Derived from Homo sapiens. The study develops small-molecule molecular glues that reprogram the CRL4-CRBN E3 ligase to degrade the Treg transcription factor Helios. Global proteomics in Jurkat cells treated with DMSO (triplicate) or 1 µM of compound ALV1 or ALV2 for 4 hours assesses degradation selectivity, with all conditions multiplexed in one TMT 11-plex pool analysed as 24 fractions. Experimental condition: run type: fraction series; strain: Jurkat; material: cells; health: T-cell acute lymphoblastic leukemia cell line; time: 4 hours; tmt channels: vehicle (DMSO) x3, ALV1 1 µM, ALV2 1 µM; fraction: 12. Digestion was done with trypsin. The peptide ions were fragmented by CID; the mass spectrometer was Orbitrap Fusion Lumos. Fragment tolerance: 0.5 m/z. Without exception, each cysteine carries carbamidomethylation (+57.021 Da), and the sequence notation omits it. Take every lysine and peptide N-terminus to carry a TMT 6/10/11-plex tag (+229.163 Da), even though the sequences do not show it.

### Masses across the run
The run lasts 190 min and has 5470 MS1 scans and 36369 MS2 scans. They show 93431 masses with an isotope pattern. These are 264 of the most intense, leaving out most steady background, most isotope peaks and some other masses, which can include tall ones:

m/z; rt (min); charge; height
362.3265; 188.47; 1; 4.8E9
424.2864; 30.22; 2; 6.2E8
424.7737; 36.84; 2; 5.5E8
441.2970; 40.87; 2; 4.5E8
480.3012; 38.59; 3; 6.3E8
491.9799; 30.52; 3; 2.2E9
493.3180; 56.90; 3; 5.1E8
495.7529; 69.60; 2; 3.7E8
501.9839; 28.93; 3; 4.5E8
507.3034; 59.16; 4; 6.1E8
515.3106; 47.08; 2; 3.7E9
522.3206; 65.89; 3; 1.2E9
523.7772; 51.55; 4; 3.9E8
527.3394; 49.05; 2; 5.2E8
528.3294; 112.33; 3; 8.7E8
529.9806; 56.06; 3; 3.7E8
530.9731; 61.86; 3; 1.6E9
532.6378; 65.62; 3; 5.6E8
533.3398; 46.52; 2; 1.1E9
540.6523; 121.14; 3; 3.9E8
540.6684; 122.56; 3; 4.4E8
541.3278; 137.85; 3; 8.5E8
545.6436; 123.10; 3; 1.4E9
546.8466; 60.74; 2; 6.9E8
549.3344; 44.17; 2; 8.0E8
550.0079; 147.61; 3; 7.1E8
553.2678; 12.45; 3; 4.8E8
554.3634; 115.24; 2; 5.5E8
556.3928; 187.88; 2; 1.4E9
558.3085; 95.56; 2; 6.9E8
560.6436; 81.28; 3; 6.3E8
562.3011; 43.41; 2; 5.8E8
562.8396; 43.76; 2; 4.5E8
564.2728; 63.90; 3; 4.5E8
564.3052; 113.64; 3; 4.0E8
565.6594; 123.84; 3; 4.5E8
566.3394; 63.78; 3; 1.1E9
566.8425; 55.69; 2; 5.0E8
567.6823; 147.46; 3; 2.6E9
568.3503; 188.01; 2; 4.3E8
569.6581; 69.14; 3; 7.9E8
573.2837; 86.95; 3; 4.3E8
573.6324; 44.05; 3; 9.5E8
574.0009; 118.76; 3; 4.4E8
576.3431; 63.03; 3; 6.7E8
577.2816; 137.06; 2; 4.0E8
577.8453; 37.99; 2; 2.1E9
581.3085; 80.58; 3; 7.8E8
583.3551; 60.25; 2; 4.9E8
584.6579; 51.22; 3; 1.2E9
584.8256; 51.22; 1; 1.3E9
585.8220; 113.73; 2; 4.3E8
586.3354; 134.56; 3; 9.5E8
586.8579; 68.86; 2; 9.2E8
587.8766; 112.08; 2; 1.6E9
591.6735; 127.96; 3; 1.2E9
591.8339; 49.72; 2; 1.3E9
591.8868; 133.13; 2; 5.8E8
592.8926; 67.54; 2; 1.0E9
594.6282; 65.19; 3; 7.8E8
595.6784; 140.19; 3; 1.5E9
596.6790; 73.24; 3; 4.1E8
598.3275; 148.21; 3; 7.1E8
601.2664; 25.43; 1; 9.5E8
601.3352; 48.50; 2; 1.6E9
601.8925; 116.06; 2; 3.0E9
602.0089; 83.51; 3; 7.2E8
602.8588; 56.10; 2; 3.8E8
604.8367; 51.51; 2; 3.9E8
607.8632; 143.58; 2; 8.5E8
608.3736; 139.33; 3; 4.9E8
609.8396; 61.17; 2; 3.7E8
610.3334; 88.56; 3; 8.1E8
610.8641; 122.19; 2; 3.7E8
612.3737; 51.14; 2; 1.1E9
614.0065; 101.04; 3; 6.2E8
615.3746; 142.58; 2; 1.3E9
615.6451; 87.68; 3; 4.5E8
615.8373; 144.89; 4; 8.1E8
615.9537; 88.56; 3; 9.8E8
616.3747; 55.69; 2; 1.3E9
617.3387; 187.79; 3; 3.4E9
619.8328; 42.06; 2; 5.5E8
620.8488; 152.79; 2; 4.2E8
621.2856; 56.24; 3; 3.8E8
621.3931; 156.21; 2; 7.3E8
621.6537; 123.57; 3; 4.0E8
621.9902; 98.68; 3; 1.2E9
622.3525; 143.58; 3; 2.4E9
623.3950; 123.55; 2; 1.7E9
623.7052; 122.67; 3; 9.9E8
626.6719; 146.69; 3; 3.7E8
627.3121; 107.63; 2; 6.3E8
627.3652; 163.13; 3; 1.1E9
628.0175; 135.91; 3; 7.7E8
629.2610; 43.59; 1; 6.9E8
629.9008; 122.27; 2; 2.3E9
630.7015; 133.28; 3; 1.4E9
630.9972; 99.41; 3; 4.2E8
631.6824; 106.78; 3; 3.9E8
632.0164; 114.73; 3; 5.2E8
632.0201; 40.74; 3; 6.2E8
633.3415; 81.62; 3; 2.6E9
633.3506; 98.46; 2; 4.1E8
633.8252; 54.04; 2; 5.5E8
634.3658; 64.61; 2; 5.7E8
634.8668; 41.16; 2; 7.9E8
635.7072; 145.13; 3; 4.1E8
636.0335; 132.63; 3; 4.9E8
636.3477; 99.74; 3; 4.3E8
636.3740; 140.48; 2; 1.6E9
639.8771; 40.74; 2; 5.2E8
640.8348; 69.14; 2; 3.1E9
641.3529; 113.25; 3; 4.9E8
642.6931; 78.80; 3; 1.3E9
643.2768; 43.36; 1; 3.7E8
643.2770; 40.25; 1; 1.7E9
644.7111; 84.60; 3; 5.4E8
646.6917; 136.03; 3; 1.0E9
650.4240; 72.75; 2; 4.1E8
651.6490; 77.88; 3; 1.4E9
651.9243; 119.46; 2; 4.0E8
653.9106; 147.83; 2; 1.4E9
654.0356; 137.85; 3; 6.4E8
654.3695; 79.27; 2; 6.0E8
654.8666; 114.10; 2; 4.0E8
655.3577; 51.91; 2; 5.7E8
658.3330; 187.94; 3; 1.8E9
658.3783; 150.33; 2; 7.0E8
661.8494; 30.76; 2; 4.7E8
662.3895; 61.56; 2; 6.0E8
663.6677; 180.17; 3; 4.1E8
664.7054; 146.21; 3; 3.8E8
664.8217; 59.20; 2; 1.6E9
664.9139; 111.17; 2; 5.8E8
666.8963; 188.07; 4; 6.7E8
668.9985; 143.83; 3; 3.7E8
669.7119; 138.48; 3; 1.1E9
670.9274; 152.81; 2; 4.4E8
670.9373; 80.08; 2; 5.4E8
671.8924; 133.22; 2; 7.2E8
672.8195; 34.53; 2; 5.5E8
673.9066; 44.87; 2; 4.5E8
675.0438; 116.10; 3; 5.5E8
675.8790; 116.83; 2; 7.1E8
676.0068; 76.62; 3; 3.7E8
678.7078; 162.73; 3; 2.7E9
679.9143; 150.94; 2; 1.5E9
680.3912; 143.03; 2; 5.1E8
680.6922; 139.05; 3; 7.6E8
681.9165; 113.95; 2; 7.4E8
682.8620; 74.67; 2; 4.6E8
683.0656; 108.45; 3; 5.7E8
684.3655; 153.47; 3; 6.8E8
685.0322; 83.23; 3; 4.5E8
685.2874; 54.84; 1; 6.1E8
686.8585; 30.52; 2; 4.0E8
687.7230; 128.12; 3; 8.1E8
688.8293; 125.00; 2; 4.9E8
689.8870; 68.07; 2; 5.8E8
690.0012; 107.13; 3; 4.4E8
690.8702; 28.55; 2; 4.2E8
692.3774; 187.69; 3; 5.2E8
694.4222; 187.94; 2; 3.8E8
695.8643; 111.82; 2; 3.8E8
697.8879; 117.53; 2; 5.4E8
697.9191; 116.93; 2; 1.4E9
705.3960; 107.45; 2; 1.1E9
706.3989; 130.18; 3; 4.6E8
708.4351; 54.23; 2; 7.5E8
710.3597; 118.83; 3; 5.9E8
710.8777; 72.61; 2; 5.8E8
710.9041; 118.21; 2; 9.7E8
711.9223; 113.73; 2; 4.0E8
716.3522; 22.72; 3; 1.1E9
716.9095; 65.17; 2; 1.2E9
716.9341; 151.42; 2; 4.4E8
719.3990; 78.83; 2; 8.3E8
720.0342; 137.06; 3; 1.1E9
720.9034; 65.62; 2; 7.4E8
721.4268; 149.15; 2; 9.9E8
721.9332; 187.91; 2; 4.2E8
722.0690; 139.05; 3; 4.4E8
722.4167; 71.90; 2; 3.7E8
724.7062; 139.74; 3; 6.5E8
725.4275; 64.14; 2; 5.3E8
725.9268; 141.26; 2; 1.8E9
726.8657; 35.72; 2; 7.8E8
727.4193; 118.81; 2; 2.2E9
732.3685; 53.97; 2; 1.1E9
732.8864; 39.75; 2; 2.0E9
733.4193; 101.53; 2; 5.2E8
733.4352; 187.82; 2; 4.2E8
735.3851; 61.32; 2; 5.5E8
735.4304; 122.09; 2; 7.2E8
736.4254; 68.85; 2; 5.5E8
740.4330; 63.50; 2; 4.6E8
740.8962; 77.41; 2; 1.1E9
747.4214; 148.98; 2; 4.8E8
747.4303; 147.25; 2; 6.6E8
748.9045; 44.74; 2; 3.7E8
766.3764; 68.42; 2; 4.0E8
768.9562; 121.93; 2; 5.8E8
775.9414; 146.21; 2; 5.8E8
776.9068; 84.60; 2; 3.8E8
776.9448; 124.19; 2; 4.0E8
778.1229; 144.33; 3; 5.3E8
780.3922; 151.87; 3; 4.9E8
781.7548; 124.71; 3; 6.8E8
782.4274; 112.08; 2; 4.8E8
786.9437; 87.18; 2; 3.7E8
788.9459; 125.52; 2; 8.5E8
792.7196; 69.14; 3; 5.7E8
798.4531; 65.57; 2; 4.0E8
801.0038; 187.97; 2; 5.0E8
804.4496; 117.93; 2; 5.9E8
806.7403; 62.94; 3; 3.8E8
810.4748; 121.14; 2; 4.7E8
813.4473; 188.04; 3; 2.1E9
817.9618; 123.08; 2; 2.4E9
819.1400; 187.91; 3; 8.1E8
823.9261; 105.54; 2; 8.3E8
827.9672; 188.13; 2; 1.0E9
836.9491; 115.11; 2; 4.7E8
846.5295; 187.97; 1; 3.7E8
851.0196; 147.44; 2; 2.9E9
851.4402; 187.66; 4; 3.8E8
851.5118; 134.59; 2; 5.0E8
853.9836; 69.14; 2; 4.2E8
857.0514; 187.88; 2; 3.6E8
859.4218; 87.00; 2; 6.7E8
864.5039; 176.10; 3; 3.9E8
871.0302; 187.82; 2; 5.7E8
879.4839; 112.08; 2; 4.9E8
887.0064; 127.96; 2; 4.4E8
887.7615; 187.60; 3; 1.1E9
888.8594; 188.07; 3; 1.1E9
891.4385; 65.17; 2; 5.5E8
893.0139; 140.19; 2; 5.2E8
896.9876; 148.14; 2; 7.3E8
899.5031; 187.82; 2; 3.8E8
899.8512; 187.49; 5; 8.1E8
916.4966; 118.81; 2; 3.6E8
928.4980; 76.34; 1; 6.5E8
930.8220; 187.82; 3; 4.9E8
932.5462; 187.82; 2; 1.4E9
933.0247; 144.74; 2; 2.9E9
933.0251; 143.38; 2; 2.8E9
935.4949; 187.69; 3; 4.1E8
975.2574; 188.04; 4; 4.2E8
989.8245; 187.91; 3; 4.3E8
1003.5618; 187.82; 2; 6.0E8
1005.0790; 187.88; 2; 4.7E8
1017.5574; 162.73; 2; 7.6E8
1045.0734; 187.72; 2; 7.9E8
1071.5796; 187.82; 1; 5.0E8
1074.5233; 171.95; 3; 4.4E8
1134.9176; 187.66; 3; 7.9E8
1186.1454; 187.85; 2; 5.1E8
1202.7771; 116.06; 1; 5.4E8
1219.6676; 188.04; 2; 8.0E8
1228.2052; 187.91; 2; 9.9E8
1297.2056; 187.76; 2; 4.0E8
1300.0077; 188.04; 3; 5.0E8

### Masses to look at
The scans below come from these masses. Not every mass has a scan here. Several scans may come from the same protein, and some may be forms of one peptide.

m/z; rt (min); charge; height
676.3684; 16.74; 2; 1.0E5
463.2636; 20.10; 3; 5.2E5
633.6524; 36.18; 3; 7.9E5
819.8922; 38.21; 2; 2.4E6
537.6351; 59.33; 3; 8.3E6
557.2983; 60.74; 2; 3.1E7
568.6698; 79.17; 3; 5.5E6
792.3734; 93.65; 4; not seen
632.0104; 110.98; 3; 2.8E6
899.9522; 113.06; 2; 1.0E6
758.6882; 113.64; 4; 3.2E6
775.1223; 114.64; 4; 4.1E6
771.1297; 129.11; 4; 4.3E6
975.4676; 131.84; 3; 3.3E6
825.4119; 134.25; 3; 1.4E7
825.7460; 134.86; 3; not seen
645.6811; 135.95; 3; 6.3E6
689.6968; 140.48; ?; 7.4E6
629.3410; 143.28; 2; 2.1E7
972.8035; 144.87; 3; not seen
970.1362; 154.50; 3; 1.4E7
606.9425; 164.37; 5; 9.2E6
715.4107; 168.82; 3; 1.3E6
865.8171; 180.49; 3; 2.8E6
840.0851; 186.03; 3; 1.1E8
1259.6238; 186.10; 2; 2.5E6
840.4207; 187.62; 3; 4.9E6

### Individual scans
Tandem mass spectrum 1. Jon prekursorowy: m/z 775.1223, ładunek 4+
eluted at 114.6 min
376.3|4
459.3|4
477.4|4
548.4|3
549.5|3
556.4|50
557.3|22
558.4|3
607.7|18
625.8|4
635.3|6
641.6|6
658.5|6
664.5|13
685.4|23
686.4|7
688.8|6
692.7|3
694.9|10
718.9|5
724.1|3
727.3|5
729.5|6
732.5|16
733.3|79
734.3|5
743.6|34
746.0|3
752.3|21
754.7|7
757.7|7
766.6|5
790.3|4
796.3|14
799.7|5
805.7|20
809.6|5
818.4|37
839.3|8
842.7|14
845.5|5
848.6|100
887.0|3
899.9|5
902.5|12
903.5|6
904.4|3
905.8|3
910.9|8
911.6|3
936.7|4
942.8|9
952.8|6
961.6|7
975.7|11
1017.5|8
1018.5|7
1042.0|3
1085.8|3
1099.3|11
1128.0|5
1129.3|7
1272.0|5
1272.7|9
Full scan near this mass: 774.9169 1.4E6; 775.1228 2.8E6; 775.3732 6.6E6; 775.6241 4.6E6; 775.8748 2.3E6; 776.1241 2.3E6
Candidate: IGETVLSFHIHPGSDTCDGCEPGQVR
Reliability: firm, 99%
Source protein: Angiogenic factor with G patch and FHA domains 1 (AGGF1, Q8N302)
Annotation:
mz,ion
459.3,y4
556.4,y5
557.3,y5 iso1
607.7,b15+++ or b9++
685.4,y6
686.4,y6 iso1
729.5,b5
732.5,b11++ or y13-NH3++
842.7,b6
845.5,y7
902.5,y8
903.5,y8 iso1
911.6,b7-H2O
1017.5,y9

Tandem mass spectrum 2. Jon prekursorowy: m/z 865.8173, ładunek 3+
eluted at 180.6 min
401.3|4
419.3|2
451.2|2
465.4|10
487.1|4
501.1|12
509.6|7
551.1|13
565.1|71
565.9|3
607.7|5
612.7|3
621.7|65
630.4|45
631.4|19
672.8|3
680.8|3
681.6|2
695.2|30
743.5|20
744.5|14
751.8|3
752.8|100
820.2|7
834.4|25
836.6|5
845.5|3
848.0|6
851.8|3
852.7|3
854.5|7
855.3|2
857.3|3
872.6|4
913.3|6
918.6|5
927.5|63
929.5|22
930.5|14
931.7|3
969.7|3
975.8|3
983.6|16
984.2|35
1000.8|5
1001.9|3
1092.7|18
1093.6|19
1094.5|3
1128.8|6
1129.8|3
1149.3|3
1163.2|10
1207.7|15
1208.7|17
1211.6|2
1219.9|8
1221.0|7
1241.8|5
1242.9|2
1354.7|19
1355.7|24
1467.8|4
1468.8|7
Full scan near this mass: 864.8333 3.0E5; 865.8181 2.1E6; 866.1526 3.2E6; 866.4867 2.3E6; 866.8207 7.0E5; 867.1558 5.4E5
Candidate: KLTQAQIFDYGEIPNFPR
Reliability: firm, 99%
Source protein: Purine nucleoside phosphorylase (PNP, P00491)
Annotation:
mz,ion
419.3,y3
465.4,b4++ or y8++
501.1,b5++
565.1,b6++
621.7,b7++
630.4,y5
631.4,y5 iso1
695.2,b8++
743.5,y6
752.8,b9++
872.6,y7
927.5,b12++
929.5,y8
930.5,y8 iso1
983.6,b13++
1000.8,b5
1001.9,b5 iso1
1092.7,y9
1128.8,b6
1129.8,b6 iso1
1207.7,y10
1241.8,b7
1242.9,b7 iso1
1354.7,y11
1467.8,y12

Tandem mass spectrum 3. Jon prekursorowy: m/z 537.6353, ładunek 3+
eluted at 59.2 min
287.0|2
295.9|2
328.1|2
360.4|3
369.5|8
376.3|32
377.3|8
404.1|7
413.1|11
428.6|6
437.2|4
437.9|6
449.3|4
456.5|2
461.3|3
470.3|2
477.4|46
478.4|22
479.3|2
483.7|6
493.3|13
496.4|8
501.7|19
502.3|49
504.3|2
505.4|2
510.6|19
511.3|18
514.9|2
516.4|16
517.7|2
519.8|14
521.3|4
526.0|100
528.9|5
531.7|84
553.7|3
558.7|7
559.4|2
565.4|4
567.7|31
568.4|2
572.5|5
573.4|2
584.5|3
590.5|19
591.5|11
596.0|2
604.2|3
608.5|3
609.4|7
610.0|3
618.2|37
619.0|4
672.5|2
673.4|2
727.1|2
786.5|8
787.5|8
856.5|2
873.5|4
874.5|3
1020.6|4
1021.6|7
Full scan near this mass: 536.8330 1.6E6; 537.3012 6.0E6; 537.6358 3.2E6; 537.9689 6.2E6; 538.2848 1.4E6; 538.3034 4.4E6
Candidate: unassigned

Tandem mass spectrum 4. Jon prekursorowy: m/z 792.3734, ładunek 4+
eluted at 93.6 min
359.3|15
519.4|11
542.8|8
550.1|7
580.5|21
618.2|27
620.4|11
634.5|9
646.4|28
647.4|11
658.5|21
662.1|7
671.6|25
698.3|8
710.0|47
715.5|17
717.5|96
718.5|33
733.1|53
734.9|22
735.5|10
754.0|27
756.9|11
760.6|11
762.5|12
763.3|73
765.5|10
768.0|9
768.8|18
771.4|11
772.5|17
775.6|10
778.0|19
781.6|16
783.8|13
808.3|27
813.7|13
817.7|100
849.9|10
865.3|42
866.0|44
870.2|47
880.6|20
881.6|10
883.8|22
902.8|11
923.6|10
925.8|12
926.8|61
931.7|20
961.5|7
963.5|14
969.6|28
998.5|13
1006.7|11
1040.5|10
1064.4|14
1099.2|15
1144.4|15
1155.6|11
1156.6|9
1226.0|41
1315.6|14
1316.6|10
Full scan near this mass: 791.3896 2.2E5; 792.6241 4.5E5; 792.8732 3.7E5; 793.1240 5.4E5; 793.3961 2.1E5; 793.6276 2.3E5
Candidate: ENHYRPPGSPTCLLCDCYPTGSLSR
Reliability: firm, 99%
Source protein: Cadherin EGF LAG seven-pass G-type receptor 2 (CELSR2, Q9HCU4)
Annotation:
mz,ion
359.3,b1 or y7++
519.4,y5
542.8,b12+++
580.5,b13+++
618.2,b14+++
620.4,y6
634.5,b9++
658.5,y11++
671.6,b15+++
710.0,b16+++
717.5,y7
718.5,y7 iso1
763.3,b17+++
771.4,y13++
813.7,b12++
817.7,b18+++
849.9,b19+++
870.2,b13++
880.6,y8
881.6,y8 iso1
926.8,b14++
931.7,b22+++
1006.7,b15++
1040.5,y9
1064.4,b16++
1144.4,b17++
1155.6,y10
1156.6,y10 iso1
1226.0,b18++
1315.6,y11
1316.6,y11 iso1

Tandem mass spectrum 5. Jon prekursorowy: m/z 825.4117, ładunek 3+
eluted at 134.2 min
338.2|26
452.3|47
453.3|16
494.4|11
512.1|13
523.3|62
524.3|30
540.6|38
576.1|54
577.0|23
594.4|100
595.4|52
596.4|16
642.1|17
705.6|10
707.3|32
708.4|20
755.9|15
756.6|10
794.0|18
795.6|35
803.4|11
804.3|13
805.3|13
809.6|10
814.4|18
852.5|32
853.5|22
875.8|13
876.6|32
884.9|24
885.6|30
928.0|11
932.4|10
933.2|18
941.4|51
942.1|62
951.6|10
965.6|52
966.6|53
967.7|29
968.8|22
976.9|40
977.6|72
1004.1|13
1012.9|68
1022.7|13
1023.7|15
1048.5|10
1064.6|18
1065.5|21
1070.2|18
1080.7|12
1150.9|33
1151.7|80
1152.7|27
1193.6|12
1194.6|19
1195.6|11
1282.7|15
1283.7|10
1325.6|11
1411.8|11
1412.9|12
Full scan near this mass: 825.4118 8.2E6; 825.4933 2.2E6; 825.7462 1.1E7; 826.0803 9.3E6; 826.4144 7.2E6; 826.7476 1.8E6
Candidate: TYSTGLLGGAMENQDIAANYR
Reliability: firm, 99%
Source protein: DDB1- and CUL4-associated factor 1 (DCAF1, Q9Y4B6)
Annotation:
mz,ion
338.2,y2
452.3,y3
453.3,y3 iso1
494.4,b2
523.3,y4
524.3,y4 iso1
576.1,b10++
594.4,y5
595.4,y5 iso1
707.3,y6
852.5,b6
853.5,b6 iso1
941.4,b16++
965.6,b7
976.9,b17++
1022.7,b8
1064.6,y9
1150.9,b20++
1193.6,y10

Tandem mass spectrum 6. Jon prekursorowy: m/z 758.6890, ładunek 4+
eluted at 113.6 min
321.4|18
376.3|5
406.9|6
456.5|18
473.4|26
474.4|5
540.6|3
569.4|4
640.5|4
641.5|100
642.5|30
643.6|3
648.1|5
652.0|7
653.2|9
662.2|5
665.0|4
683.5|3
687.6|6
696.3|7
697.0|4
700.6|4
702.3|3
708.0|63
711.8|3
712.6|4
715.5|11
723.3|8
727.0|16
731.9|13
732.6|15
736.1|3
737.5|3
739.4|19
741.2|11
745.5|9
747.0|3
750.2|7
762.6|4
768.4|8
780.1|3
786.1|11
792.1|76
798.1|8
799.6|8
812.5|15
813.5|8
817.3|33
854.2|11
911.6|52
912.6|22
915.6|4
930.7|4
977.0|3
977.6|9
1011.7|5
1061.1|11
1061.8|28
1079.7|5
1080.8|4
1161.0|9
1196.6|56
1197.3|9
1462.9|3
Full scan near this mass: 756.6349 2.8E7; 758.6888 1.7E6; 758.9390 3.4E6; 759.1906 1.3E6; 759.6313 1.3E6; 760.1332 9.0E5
Candidate: IPENEVPAPVKPVTDSTSAPAPK
Reliability: firm, 99%
Source protein: Intersectin-1 (ITSN1, Q15811)
Annotation:
mz,ion
321.4,y4++
376.3,y1
456.5,b6++ or y2-NH3
473.4,y2
474.4,y2 iso1
569.4,b3
641.5,y4
642.5,y4 iso1
683.5,b4
700.6,y12++
708.0,y17+++
712.6,y5
741.2,y18+++
799.6,y6
812.5,b5
813.5,b5 iso1
817.3,b11++
911.6,b6
912.6,b6 iso1
1061.1,y17++
1079.7,b8
1080.8,b8 iso1
1161.0,b18++
1196.6,b19++

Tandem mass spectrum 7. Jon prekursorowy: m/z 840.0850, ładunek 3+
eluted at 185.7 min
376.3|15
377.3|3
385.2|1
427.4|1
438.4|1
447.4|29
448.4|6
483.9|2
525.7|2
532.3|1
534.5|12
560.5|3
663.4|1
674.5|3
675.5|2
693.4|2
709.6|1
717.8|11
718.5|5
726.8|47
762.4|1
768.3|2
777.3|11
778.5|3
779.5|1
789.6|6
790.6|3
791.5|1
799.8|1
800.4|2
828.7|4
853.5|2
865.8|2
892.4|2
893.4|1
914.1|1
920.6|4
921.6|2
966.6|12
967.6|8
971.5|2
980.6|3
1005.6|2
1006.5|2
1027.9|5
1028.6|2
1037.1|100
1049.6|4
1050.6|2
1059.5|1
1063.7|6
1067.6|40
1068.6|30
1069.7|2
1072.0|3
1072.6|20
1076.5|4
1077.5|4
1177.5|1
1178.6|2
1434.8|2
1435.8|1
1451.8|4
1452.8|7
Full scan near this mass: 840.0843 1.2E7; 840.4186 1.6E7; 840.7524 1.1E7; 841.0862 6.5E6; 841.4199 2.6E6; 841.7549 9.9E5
Candidate: FDSNCITPGTEFMDNLAK
Reliability: firm, 99%
Source protein: 5'-3' exoribonuclease 2 (XRN2, Q9H0D6)
Annotation:
mz,ion
376.3,y1
447.4,y2
448.4,y2 iso1
534.5,y7++ or b7++
560.5,y3
674.5,y4
726.8,y11++ or b11++
777.3,y12++
789.6,y5
790.6,y5 iso1
853.5,b5
920.6,y6
921.6,y6 iso1
966.6,b6
967.6,b6 iso1
1067.6,b7 or y7

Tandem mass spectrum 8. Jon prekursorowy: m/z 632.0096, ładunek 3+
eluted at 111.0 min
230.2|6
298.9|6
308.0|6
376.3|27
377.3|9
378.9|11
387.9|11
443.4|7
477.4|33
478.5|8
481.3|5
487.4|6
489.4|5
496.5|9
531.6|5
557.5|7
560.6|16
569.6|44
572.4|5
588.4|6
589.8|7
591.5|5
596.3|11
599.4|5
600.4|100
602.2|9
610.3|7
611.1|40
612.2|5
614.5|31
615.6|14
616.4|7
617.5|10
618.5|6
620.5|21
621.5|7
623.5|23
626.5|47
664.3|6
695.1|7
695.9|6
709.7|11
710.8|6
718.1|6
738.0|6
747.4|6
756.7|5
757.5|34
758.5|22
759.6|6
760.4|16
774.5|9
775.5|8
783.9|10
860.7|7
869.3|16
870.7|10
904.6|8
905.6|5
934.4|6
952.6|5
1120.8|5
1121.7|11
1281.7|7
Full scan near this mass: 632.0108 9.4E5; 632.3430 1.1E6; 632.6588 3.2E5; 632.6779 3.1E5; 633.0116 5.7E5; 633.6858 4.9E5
Candidate: VLSLN(+0.98)FSECHTK
Reliability: good, 90%
Source protein: Ras GTPase-activating protein-binding protein 2 (G3BP2, Q9UN86)
Annotation:
mz,ion
308.0,y3++
376.3,y1
377.3,y1 iso1
387.9,y4++
477.4,y2
478.5,y2 iso1
560.6,y7-H2O++ or b8++
569.6,y7++
596.3,y3-H2O
614.5,y3
615.6,y3 iso1
626.5,parent-H2O+++
709.7,b10++
757.5,b5
758.5,b5 iso1
774.5,y4
904.6,b6
905.6,b6 iso1
1120.8,b8

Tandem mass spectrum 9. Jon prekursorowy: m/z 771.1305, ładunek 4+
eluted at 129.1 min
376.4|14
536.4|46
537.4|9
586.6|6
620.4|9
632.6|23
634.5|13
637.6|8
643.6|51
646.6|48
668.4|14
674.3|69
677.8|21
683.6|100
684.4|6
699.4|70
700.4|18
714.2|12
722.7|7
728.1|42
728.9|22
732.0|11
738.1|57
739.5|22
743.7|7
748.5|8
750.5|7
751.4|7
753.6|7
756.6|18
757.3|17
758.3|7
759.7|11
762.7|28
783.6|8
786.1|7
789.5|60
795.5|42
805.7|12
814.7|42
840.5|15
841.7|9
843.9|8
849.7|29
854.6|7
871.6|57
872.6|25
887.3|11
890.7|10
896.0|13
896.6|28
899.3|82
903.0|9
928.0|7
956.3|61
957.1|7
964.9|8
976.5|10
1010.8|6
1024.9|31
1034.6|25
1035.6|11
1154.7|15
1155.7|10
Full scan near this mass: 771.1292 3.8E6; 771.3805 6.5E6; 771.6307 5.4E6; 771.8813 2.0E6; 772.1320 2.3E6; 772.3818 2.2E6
Candidate: YNLFSVSNHYGGLDGGHYTAYCK
Reliability: firm, 99%
Source protein: Ubiquitin carboxyl-terminal hydrolase 8 (USP8, P40818)
Annotation:
mz,ion
376.4,y1
536.4,y2
537.4,y2 iso1
586.6,y7++
620.4,b3
643.6,y15+++ or y9++
646.6,b9++
683.6,b17+++
699.4,y3
700.4,y3 iso1
728.1,b10++
738.1,b18+++
739.5,a4
743.7,y18+++
750.5,b4-NH3
753.6,y4-NH3
756.6,b11++
786.1,y12++
795.5,b20+++
814.7,y13++
849.7,b21+++
854.6,b5
871.6,y5
872.6,y5 iso1
896.0,y14++
899.3,b14++
903.0,b22+++
928.0,b15++
956.3,b16++
964.9,y15++
1024.9,b17++
1034.6,y6
1035.6,y6 iso1
1154.7,b8
1155.7,b8 iso1

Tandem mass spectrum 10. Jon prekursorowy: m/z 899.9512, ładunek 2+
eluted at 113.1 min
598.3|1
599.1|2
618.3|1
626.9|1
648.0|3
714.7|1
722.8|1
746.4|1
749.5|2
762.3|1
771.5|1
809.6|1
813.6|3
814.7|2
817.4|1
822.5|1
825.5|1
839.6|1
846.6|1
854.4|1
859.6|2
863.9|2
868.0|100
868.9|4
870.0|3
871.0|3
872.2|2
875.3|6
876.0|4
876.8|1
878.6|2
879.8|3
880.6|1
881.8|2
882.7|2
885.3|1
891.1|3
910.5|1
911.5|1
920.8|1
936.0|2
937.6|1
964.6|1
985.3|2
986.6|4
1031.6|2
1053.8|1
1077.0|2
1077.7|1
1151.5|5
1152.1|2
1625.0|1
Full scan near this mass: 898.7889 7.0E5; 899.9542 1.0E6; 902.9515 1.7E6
Candidate: CGQM(+15.99)IFAQALVCR
Reliability: good, 90%
Source protein: Cysteine protease ATG4B (ATG4B, Q9Y4P1)
Annotation:
mz,ion
891.1,parent-H2O++

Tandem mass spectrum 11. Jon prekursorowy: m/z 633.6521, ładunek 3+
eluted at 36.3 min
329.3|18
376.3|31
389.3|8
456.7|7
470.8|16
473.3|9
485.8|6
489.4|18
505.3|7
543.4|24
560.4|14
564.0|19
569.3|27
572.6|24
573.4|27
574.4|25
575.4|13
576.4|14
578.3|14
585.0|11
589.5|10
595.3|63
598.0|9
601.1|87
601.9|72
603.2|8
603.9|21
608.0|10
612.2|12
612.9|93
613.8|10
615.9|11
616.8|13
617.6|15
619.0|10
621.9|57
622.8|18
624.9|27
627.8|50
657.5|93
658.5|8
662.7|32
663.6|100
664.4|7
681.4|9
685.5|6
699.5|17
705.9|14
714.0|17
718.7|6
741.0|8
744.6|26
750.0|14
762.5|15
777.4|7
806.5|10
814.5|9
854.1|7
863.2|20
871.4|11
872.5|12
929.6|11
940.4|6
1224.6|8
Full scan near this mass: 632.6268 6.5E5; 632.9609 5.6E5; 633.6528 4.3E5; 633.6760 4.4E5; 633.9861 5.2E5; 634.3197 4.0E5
Candidate: SDHGAY(+79.97)SQSPAIK
Reliability: tentative, 60%
Next best: SDHGAYS(+79.97)QSPAIK (speculative, 15%)
Source protein: DDB1- and CUL4-associated factor 1 (DCAF1, Q9Y4B6), if the peptide is right
Annotation under the best match:
mz,ion
329.3,y4++
376.3,y1
470.8,b6++
489.4,y2
505.3,b7-H2O++
543.4,y3-NH3
560.4,y3
569.3,b3
578.3,b8++
612.9,b9-H2O++
621.9,b9++
627.8,parent-H2O+++
657.5,y4
658.5,y4 iso1
705.9,b11++
744.6,y5
762.5,b12++
872.5,y6
940.4,b6
1224.6,b9-H2O

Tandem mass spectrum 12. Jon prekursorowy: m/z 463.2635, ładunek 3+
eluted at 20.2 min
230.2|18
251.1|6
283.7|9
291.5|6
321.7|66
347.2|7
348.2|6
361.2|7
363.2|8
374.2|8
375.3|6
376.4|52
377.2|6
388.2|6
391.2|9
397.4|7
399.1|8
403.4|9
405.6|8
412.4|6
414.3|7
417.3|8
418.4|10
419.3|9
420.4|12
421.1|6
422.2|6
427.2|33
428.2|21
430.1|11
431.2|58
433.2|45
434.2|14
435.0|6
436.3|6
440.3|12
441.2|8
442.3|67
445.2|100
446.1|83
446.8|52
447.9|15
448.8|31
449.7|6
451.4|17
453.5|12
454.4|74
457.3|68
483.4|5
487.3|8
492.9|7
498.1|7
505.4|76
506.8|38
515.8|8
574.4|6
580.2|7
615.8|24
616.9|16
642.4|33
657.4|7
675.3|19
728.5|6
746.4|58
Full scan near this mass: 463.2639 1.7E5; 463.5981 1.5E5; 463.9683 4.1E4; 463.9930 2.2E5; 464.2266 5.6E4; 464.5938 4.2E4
Candidate: ALCTAHEK
Reliability: fair, 75%
Source protein: Zinc finger C3HC-type protein 1 (ZC3HC1, Q86WB0), if the peptide is right
Annotation:
mz,ion
321.7,y3++
376.4,y1
414.3,b2
442.3,b6++
457.3,parent-H2O+++
487.3,y2-H2O
505.4,y2
506.8,b7++
574.4,b3
642.4,y3
657.4,b4-H2O
675.3,b4
728.5,b5-H2O
746.4,b5

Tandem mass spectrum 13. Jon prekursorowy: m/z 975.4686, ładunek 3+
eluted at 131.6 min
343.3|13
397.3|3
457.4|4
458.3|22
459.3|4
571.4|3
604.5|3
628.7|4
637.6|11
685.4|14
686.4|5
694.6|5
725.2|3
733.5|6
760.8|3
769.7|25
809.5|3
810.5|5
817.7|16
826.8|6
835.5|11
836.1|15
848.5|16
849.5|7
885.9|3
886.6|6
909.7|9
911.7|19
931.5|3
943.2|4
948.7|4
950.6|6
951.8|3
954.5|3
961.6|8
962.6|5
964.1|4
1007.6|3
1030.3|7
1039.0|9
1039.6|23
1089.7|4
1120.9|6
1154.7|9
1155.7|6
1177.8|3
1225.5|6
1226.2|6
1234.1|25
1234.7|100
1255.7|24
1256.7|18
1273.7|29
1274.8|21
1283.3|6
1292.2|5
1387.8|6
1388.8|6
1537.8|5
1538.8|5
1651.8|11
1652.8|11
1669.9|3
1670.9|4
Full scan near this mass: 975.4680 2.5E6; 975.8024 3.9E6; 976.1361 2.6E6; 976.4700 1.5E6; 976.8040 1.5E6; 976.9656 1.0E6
Candidate: GAVFEGCGM(+15.99)TPNANPSQIYNIDPAR
Reliability: firm, 99%
Source protein: Serine--tRNA ligase, mitochondrial (SARS2, Q9NP81)
Annotation:
mz,ion
343.3,y3
457.4,b3
458.3,y4
459.3,y4 iso1
571.4,y5
604.5,b4
637.6,y11++
685.4,y6
686.4,y6 iso1
694.6,y12++
733.5,b5
769.7,b13++
817.7,b14-H2O++
835.5,y15++
848.5,y7
849.5,y7 iso1
909.7,b16-H2O++
950.6,b7
951.8,b7 iso1
961.6,y8
962.6,y8 iso1
1007.6,b8
1039.0,b18++
1089.7,y9
1154.7,b9
1155.7,b9 iso1
1177.8,b20++
1234.1,b21++
1255.7,b10
1273.7,y11
1274.8,y11 iso1
1387.8,y12
1388.8,y12 iso1
1537.8,b13
1538.8,b13 iso1
1651.8,b14
1652.8,b14 iso1
1669.9,y15

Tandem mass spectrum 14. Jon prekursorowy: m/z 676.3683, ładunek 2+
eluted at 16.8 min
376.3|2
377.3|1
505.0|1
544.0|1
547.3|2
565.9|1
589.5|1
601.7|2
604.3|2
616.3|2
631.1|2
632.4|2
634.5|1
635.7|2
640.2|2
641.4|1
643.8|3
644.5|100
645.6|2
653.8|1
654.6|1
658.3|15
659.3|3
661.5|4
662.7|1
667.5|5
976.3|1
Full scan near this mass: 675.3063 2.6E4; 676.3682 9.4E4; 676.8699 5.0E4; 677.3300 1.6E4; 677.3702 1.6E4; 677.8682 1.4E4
Candidate: M(+15.99)QEENVK
Reliability: good, 90%
Source protein: Isoform 3 of Protein RUFY3 (RUFY3, Q7L099-3) (or a close relative)
Annotation:
mz,ion
376.3,y1
616.3,b3-H2O
667.5,parent-H2O++

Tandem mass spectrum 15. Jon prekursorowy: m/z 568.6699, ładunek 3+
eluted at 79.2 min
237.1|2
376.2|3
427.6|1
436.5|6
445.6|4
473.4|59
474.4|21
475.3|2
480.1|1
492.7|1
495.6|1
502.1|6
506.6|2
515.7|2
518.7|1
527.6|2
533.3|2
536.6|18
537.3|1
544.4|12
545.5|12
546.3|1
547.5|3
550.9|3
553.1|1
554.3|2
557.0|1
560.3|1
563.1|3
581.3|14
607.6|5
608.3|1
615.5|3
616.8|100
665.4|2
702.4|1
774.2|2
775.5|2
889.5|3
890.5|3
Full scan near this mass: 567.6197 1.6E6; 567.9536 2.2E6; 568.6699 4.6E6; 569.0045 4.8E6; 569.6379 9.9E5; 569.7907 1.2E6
Candidate: QTLSTELSAAPK
Reliability: firm, 99%
Source protein: Selenocysteine insertion sequence-binding protein 2 (SECISBP2, Q96T21)
Annotation:
mz,ion
376.2,y1
436.5,b6-H2O++
473.4,y2
474.4,y2 iso1
502.1,b7++
536.6,b8-H2O++
544.4,y3
581.3,b9++
607.6,b10-H2O++
615.5,y4
616.8,b10++
889.5,b6

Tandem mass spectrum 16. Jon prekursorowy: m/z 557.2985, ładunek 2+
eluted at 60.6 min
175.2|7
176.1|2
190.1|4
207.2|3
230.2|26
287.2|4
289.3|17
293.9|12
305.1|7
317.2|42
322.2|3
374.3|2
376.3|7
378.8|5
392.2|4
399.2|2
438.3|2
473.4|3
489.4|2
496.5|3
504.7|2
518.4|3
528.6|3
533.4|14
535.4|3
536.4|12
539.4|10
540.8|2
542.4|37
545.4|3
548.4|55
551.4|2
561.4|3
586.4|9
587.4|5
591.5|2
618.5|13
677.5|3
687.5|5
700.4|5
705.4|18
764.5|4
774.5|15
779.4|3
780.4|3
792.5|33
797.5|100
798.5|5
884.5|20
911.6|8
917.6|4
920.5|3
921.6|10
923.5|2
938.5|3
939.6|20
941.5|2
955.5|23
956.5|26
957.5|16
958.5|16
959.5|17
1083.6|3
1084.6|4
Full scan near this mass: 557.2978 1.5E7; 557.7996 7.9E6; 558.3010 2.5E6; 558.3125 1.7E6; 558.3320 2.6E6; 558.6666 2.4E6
Candidate: SPFGSSFR
Reliability: firm, 99%
Source protein: DDB1- and CUL4-associated factor 1 (DCAF1, Q9Y4B6)
Annotation:
mz,ion
175.2,y1
289.3,a1
305.1,y2-NH3
317.2,b1
322.2,y2
392.2,y3-NH3
399.2,y7++
533.4,a3
535.4,y5-H2O
536.4,y5-NH3
548.4,parent-H2O++
561.4,b3
618.5,b4
677.5,a5
687.5,b5-H2O
700.4,y6
705.4,b5
764.5,a6
774.5,b6-H2O
779.4,y7-H2O
792.5,b6
797.5,y7
798.5,y7 iso1
911.6,a7
921.6,b7-H2O
939.6,b7

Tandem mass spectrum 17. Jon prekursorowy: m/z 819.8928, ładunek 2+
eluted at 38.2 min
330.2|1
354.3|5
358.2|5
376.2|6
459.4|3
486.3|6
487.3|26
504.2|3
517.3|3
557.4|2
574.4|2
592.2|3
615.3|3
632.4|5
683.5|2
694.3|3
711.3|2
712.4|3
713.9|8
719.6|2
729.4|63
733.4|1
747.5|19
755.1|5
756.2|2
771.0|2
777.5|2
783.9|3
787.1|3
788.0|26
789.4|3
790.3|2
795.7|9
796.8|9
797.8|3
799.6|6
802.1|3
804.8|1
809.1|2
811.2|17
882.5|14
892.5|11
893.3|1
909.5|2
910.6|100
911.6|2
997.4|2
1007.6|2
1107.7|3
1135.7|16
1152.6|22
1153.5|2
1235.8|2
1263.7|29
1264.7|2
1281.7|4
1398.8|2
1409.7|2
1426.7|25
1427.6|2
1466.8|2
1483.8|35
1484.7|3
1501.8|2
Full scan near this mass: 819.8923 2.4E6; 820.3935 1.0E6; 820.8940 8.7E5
Candidate: QEPYYPQQYGH
Reliability: firm, 99%
Source protein: RNA guanine-N7 methyltransferase activating subunit (RAMAC, Q9BTL3) (or a close relative)
Annotation:
mz,ion
376.2,y3
459.4,a2
486.3,y4-H2O
487.3,b2 or y4-NH3
504.2,y4
615.3,y5-NH3
632.4,y5
711.3,y6-H2O
712.4,y6-NH3
719.6,a4
729.4,y6
747.5,b4
811.2,parent-H2O++
882.5,a5
892.5,y7
893.3,y7 iso1
910.6,b5
911.6,b5 iso1
1007.6,b6
1107.7,a7
1135.7,b7
1152.6,y9
1153.5,y9 iso1
1235.8,a8
1263.7,b8
1281.7,y10
1409.7,b9-NH3
1426.7,b9
1427.6,b9 iso1
1466.8,b10-NH3
1483.8,b10
1484.7,b10 iso1

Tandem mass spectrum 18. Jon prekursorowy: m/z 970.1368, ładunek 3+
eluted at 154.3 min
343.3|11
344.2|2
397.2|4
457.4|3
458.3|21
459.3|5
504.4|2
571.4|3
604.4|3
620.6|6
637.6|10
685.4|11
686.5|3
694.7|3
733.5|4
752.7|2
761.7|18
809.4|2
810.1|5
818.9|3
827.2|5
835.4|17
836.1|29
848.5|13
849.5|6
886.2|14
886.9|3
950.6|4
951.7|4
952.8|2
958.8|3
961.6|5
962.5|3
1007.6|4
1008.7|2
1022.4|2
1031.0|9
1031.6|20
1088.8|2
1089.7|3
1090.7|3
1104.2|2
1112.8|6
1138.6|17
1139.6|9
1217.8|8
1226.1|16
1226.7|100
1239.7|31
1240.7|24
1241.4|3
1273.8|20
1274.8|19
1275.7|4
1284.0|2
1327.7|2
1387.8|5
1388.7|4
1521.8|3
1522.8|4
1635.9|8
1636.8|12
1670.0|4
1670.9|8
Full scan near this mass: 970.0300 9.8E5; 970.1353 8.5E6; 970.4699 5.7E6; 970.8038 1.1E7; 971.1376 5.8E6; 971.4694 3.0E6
Against scan 13, this peptide measures about 16.00 Da lighter. The peaks in common include that scan's y8, y9, y11, y11++, y12, y12++, y15 and y15++. Shifted by that mass, divided by the ion's charge: scan 13's b9 to 1138.6, b10 to 1239.7, b13 to 1521.8, b13++ to 761.7, b14 to 1635.9.
Candidate: GAVFEGCGMTPNANPSQIYNIDPAR
Reliability: firm, 99%
Source protein: Serine--tRNA ligase, mitochondrial (SARS2, Q9NP81)
Annotation:
mz,ion
343.3,y3
457.4,b3
458.3,y4
459.3,y4 iso1
571.4,y5
604.4,b4
637.6,y11++
685.4,y6
686.5,y6 iso1
694.7,y12++
733.5,b5
761.7,b13++
809.4,b14-H2O++
835.4,y15++
848.5,y7
849.5,y7 iso1
886.2,y16++
950.6,b7
961.6,y8
962.5,y8 iso1
1007.6,b8
1008.7,b8 iso1
1031.0,b18++
1088.8,y20++
1089.7,y9
1112.8,b19++
1138.6,b9
1139.6,b9 iso1
1226.1,b21++
1226.7,y22++
1239.7,b10
1240.7,b10 iso1
1273.8,y11
1274.8,y11 iso1
1387.8,y12
1388.7,y12 iso1
1521.8,b13
1522.8,b13 iso1
1635.9,b14
1670.0,y15

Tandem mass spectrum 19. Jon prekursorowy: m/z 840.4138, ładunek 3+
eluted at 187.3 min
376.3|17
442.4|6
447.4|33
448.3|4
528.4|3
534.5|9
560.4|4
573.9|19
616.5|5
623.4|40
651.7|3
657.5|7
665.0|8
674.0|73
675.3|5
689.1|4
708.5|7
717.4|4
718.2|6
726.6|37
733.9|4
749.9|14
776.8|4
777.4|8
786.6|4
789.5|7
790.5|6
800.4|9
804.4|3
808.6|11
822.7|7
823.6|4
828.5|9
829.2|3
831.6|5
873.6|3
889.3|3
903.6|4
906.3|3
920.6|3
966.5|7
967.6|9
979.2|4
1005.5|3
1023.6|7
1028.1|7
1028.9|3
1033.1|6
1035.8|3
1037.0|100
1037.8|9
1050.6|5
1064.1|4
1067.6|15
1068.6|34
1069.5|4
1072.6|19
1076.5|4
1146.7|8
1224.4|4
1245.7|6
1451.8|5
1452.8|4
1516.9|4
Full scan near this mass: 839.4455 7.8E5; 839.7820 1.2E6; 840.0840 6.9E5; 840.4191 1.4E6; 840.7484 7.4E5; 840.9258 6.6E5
Compared with scan 7, this peptide measures about 0.99 Da heavier. The peaks in common include scan 7's y1, y2, y3, y5 and y6.
Candidate: FDSN(+0.98)CITPGTEFMDNLAK
Reliability: fair, 65%
Next best: FDSNCITPGTEFMDN(+0.98)LAK (speculative, 5%)
Source protein: 5'-3' exoribonuclease 2 (XRN2, Q9H0D6), if the peptide is right
Annotation under the best match:
mz,ion
376.3,y1
447.4,y2
448.3,y2 iso1
534.5,y7++
560.4,y3
657.5,y4-NH3
726.6,y11++
789.5,y5
800.4,b12++
903.6,y6-NH3
920.6,y6
967.6,b6
1028.1,b16-H2O++
1037.0,b16++
1067.6,y7
1068.6,b7
1069.5,b7 iso1
1451.8,y11

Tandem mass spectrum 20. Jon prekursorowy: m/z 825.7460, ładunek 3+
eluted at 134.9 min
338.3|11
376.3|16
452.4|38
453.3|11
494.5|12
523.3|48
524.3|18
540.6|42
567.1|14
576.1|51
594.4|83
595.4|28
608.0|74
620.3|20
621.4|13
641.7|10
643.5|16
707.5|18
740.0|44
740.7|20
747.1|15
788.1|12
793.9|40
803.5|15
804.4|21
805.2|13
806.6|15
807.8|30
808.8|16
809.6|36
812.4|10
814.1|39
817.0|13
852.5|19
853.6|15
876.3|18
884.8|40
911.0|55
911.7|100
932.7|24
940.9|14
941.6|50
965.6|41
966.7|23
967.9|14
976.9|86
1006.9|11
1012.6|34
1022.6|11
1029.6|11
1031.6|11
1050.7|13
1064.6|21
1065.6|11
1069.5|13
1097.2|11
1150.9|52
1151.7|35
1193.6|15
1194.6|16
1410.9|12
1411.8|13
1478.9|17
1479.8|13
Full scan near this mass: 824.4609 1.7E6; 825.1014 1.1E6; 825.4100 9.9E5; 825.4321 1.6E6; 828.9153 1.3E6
Candidate: TYSTGLLGGAMENQDIAANYR via the M+1 peak
Reliability: good, 90%
Next best: TYSTGLLGGAMEN(+0.98)QDIAANYR (speculative, 5%)
Source protein: DDB1- and CUL4-associated factor 1 (DCAF1, Q9Y4B6)
Annotation under the best match:
mz,ion
338.3,y2
452.4,y3
453.3,y3 iso1
494.5,b2
523.3,y4
524.3,y4 iso1
567.1,b10-H2O++
576.1,b10++
594.4,y5
595.4,y5 iso1
641.7,b11++
707.5,y6
804.4,y7-H2O
805.2,y7-H2O iso1
812.4,y15++
852.5,b6
884.8,b15++
965.6,b7
966.7,b7 iso1
976.9,b17++
1022.6,b8
1064.6,y9
1065.6,y9 iso1
1150.9,b20++
1193.6,y10
1410.9,b12
1411.8,b12 iso1

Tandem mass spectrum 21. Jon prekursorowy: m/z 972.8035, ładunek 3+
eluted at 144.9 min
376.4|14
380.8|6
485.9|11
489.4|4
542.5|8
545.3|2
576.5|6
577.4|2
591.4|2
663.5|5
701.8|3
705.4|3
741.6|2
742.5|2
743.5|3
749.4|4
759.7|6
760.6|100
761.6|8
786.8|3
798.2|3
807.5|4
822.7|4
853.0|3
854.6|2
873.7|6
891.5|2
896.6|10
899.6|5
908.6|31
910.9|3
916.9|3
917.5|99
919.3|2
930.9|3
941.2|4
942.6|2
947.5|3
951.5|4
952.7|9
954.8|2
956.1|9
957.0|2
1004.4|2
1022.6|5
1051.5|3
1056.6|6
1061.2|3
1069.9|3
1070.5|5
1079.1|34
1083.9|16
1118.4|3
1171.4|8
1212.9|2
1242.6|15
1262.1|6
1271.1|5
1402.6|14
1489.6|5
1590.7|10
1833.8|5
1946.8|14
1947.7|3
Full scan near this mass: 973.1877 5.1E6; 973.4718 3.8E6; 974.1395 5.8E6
Candidate: NCSGTFCDACSTNELPLPSSIK
Reliability: firm, 99%
Source protein: Isoform 3 of Protein RUFY3 (RUFY3, Q7L099-3) (or a close relative)
Annotation:
mz,ion
376.4,y1
380.8,y5++
485.9,y7++
489.4,y2
542.5,y8++
576.5,y3
577.4,y3 iso1
591.4,b3
663.5,y4
743.5,y5-NH3
749.4,b5
760.6,y5
761.6,y5 iso1
853.0,b13++
896.6,b6
908.6,b14-H2O++
917.5,b14++
952.7,y7-H2O
1022.6,b16++
1056.6,b7
1079.1,b17++
1083.9,y8
1212.9,y9
1242.6,b9
1262.1,b21-H2O++
1271.1,b21++
1402.6,b10
1489.6,b11
1590.7,b12
1833.8,b14
1946.8,b15
1947.7,b15 iso1

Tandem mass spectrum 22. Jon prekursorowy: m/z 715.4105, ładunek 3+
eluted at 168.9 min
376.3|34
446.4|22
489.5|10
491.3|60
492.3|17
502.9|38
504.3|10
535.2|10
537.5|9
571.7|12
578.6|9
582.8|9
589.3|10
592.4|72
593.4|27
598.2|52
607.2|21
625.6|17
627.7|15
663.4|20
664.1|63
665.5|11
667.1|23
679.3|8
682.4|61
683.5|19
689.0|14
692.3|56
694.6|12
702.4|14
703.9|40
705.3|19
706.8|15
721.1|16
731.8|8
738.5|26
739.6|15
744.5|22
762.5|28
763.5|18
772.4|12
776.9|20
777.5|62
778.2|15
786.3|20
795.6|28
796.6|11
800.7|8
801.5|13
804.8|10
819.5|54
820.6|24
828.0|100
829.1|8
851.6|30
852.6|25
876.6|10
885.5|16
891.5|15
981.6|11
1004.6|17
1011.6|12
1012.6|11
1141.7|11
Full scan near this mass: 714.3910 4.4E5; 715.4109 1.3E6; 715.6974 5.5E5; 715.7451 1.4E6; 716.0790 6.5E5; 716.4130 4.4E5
Candidate: PQVAIICGSGLGGLTDK
Reliability: firm, 99%
Source protein: Purine nucleoside phosphorylase (PNP, P00491)
Annotation:
mz,ion
376.3,y1
491.3,y2
492.3,y2 iso1
535.2,b8++
578.6,b9++
592.4,y3
593.4,y3 iso1
663.4,b11++
692.3,b12++
703.9,y12++
738.5,b5
739.6,b5 iso1
744.5,y5-H2O
762.5,y5
763.5,y5 iso1
801.5,y6-H2O
819.5,y6
820.6,y6 iso1
851.6,b6
1011.6,b7

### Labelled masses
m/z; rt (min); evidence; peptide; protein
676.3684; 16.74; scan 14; M(+15.99)QEENVK; RUFY3 (or a close relative)
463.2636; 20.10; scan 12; ALCTAHEK (uncertain); ZC3HC1, if the peptide is right
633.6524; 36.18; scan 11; SDHGAY(+79.97)SQSPAIK (uncertain); DCAF1, if the peptide is right
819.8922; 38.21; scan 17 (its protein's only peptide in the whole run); QEPYYPQQYGH; RAMAC (or a close relative) (rests on one peptide)
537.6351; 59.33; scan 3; unlabelled; -
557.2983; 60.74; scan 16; SPFGSSFR; DCAF1
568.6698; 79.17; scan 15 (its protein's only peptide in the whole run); QTLSTELSAAPK; SECISBP2 (rests on one peptide)
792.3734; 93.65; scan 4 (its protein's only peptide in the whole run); ENHYRPPGSPTCLLCDCYPTGSLSR; CELSR2 (rests on one peptide)
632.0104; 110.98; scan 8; VLSLN(+0.98)FSECHTK; G3BP2
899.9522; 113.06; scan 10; CGQM(+15.99)IFAQALVCR; ATG4B
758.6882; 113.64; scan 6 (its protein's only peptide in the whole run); IPENEVPAPVKPVTDSTSAPAPK; ITSN1 (rests on one peptide)
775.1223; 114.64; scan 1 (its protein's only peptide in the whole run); IGETVLSFHIHPGSDTCDGCEPGQVR; AGGF1 (rests on one peptide)
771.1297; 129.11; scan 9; YNLFSVSNHYGGLDGGHYTAYCK; USP8
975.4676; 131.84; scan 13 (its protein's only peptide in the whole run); GAVFEGCGM(+15.99)TPNANPSQIYNIDPAR; SARS2 (rests on one peptide)
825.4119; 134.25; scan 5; TYSTGLLGGAMENQDIAANYR; DCAF1
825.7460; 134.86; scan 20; TYSTGLLGGAMENQDIAANYR via the M+1 peak; DCAF1
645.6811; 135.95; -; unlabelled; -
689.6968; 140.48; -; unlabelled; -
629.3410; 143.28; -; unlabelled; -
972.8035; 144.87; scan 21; NCSGTFCDACSTNELPLPSSIK; RUFY3 (or a close relative)
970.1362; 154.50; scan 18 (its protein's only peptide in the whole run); GAVFEGCGMTPNANPSQIYNIDPAR; SARS2 (rests on one peptide)
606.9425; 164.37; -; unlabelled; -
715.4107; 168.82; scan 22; PQVAIICGSGLGGLTDK; PNP
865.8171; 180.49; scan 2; KLTQAQIFDYGEIPNFPR; PNP
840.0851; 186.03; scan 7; FDSNCITPGTEFMDNLAK; XRN2
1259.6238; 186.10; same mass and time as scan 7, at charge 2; FDSNCITPGTEFMDNLAK; XRN2
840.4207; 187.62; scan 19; FDSN(+0.98)CITPGTEFMDNLAK (uncertain); XRN2, if the peptide is right

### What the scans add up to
- Scans 2 and 22: 2 peptides of Purine nucleoside phosphorylase (PNP, P00491). These scans cover residues 25-58 of its 289 residues.
- Scans 5, 16 and 20: 2 peptides of DDB1- and CUL4-associated factor 1 (DCAF1, Q9Y4B6). These scans cover residues 145-165 and 1328-1335 of its 1507 residues. Scan 11 may belong here too.
- Scans 14 and 21: 2 peptides of Isoform 3 of Protein RUFY3 (RUFY3, Q7L099-3). These scans cover residues 525-531 and 578-599 of its 620 residues. Each could also come from a close relative.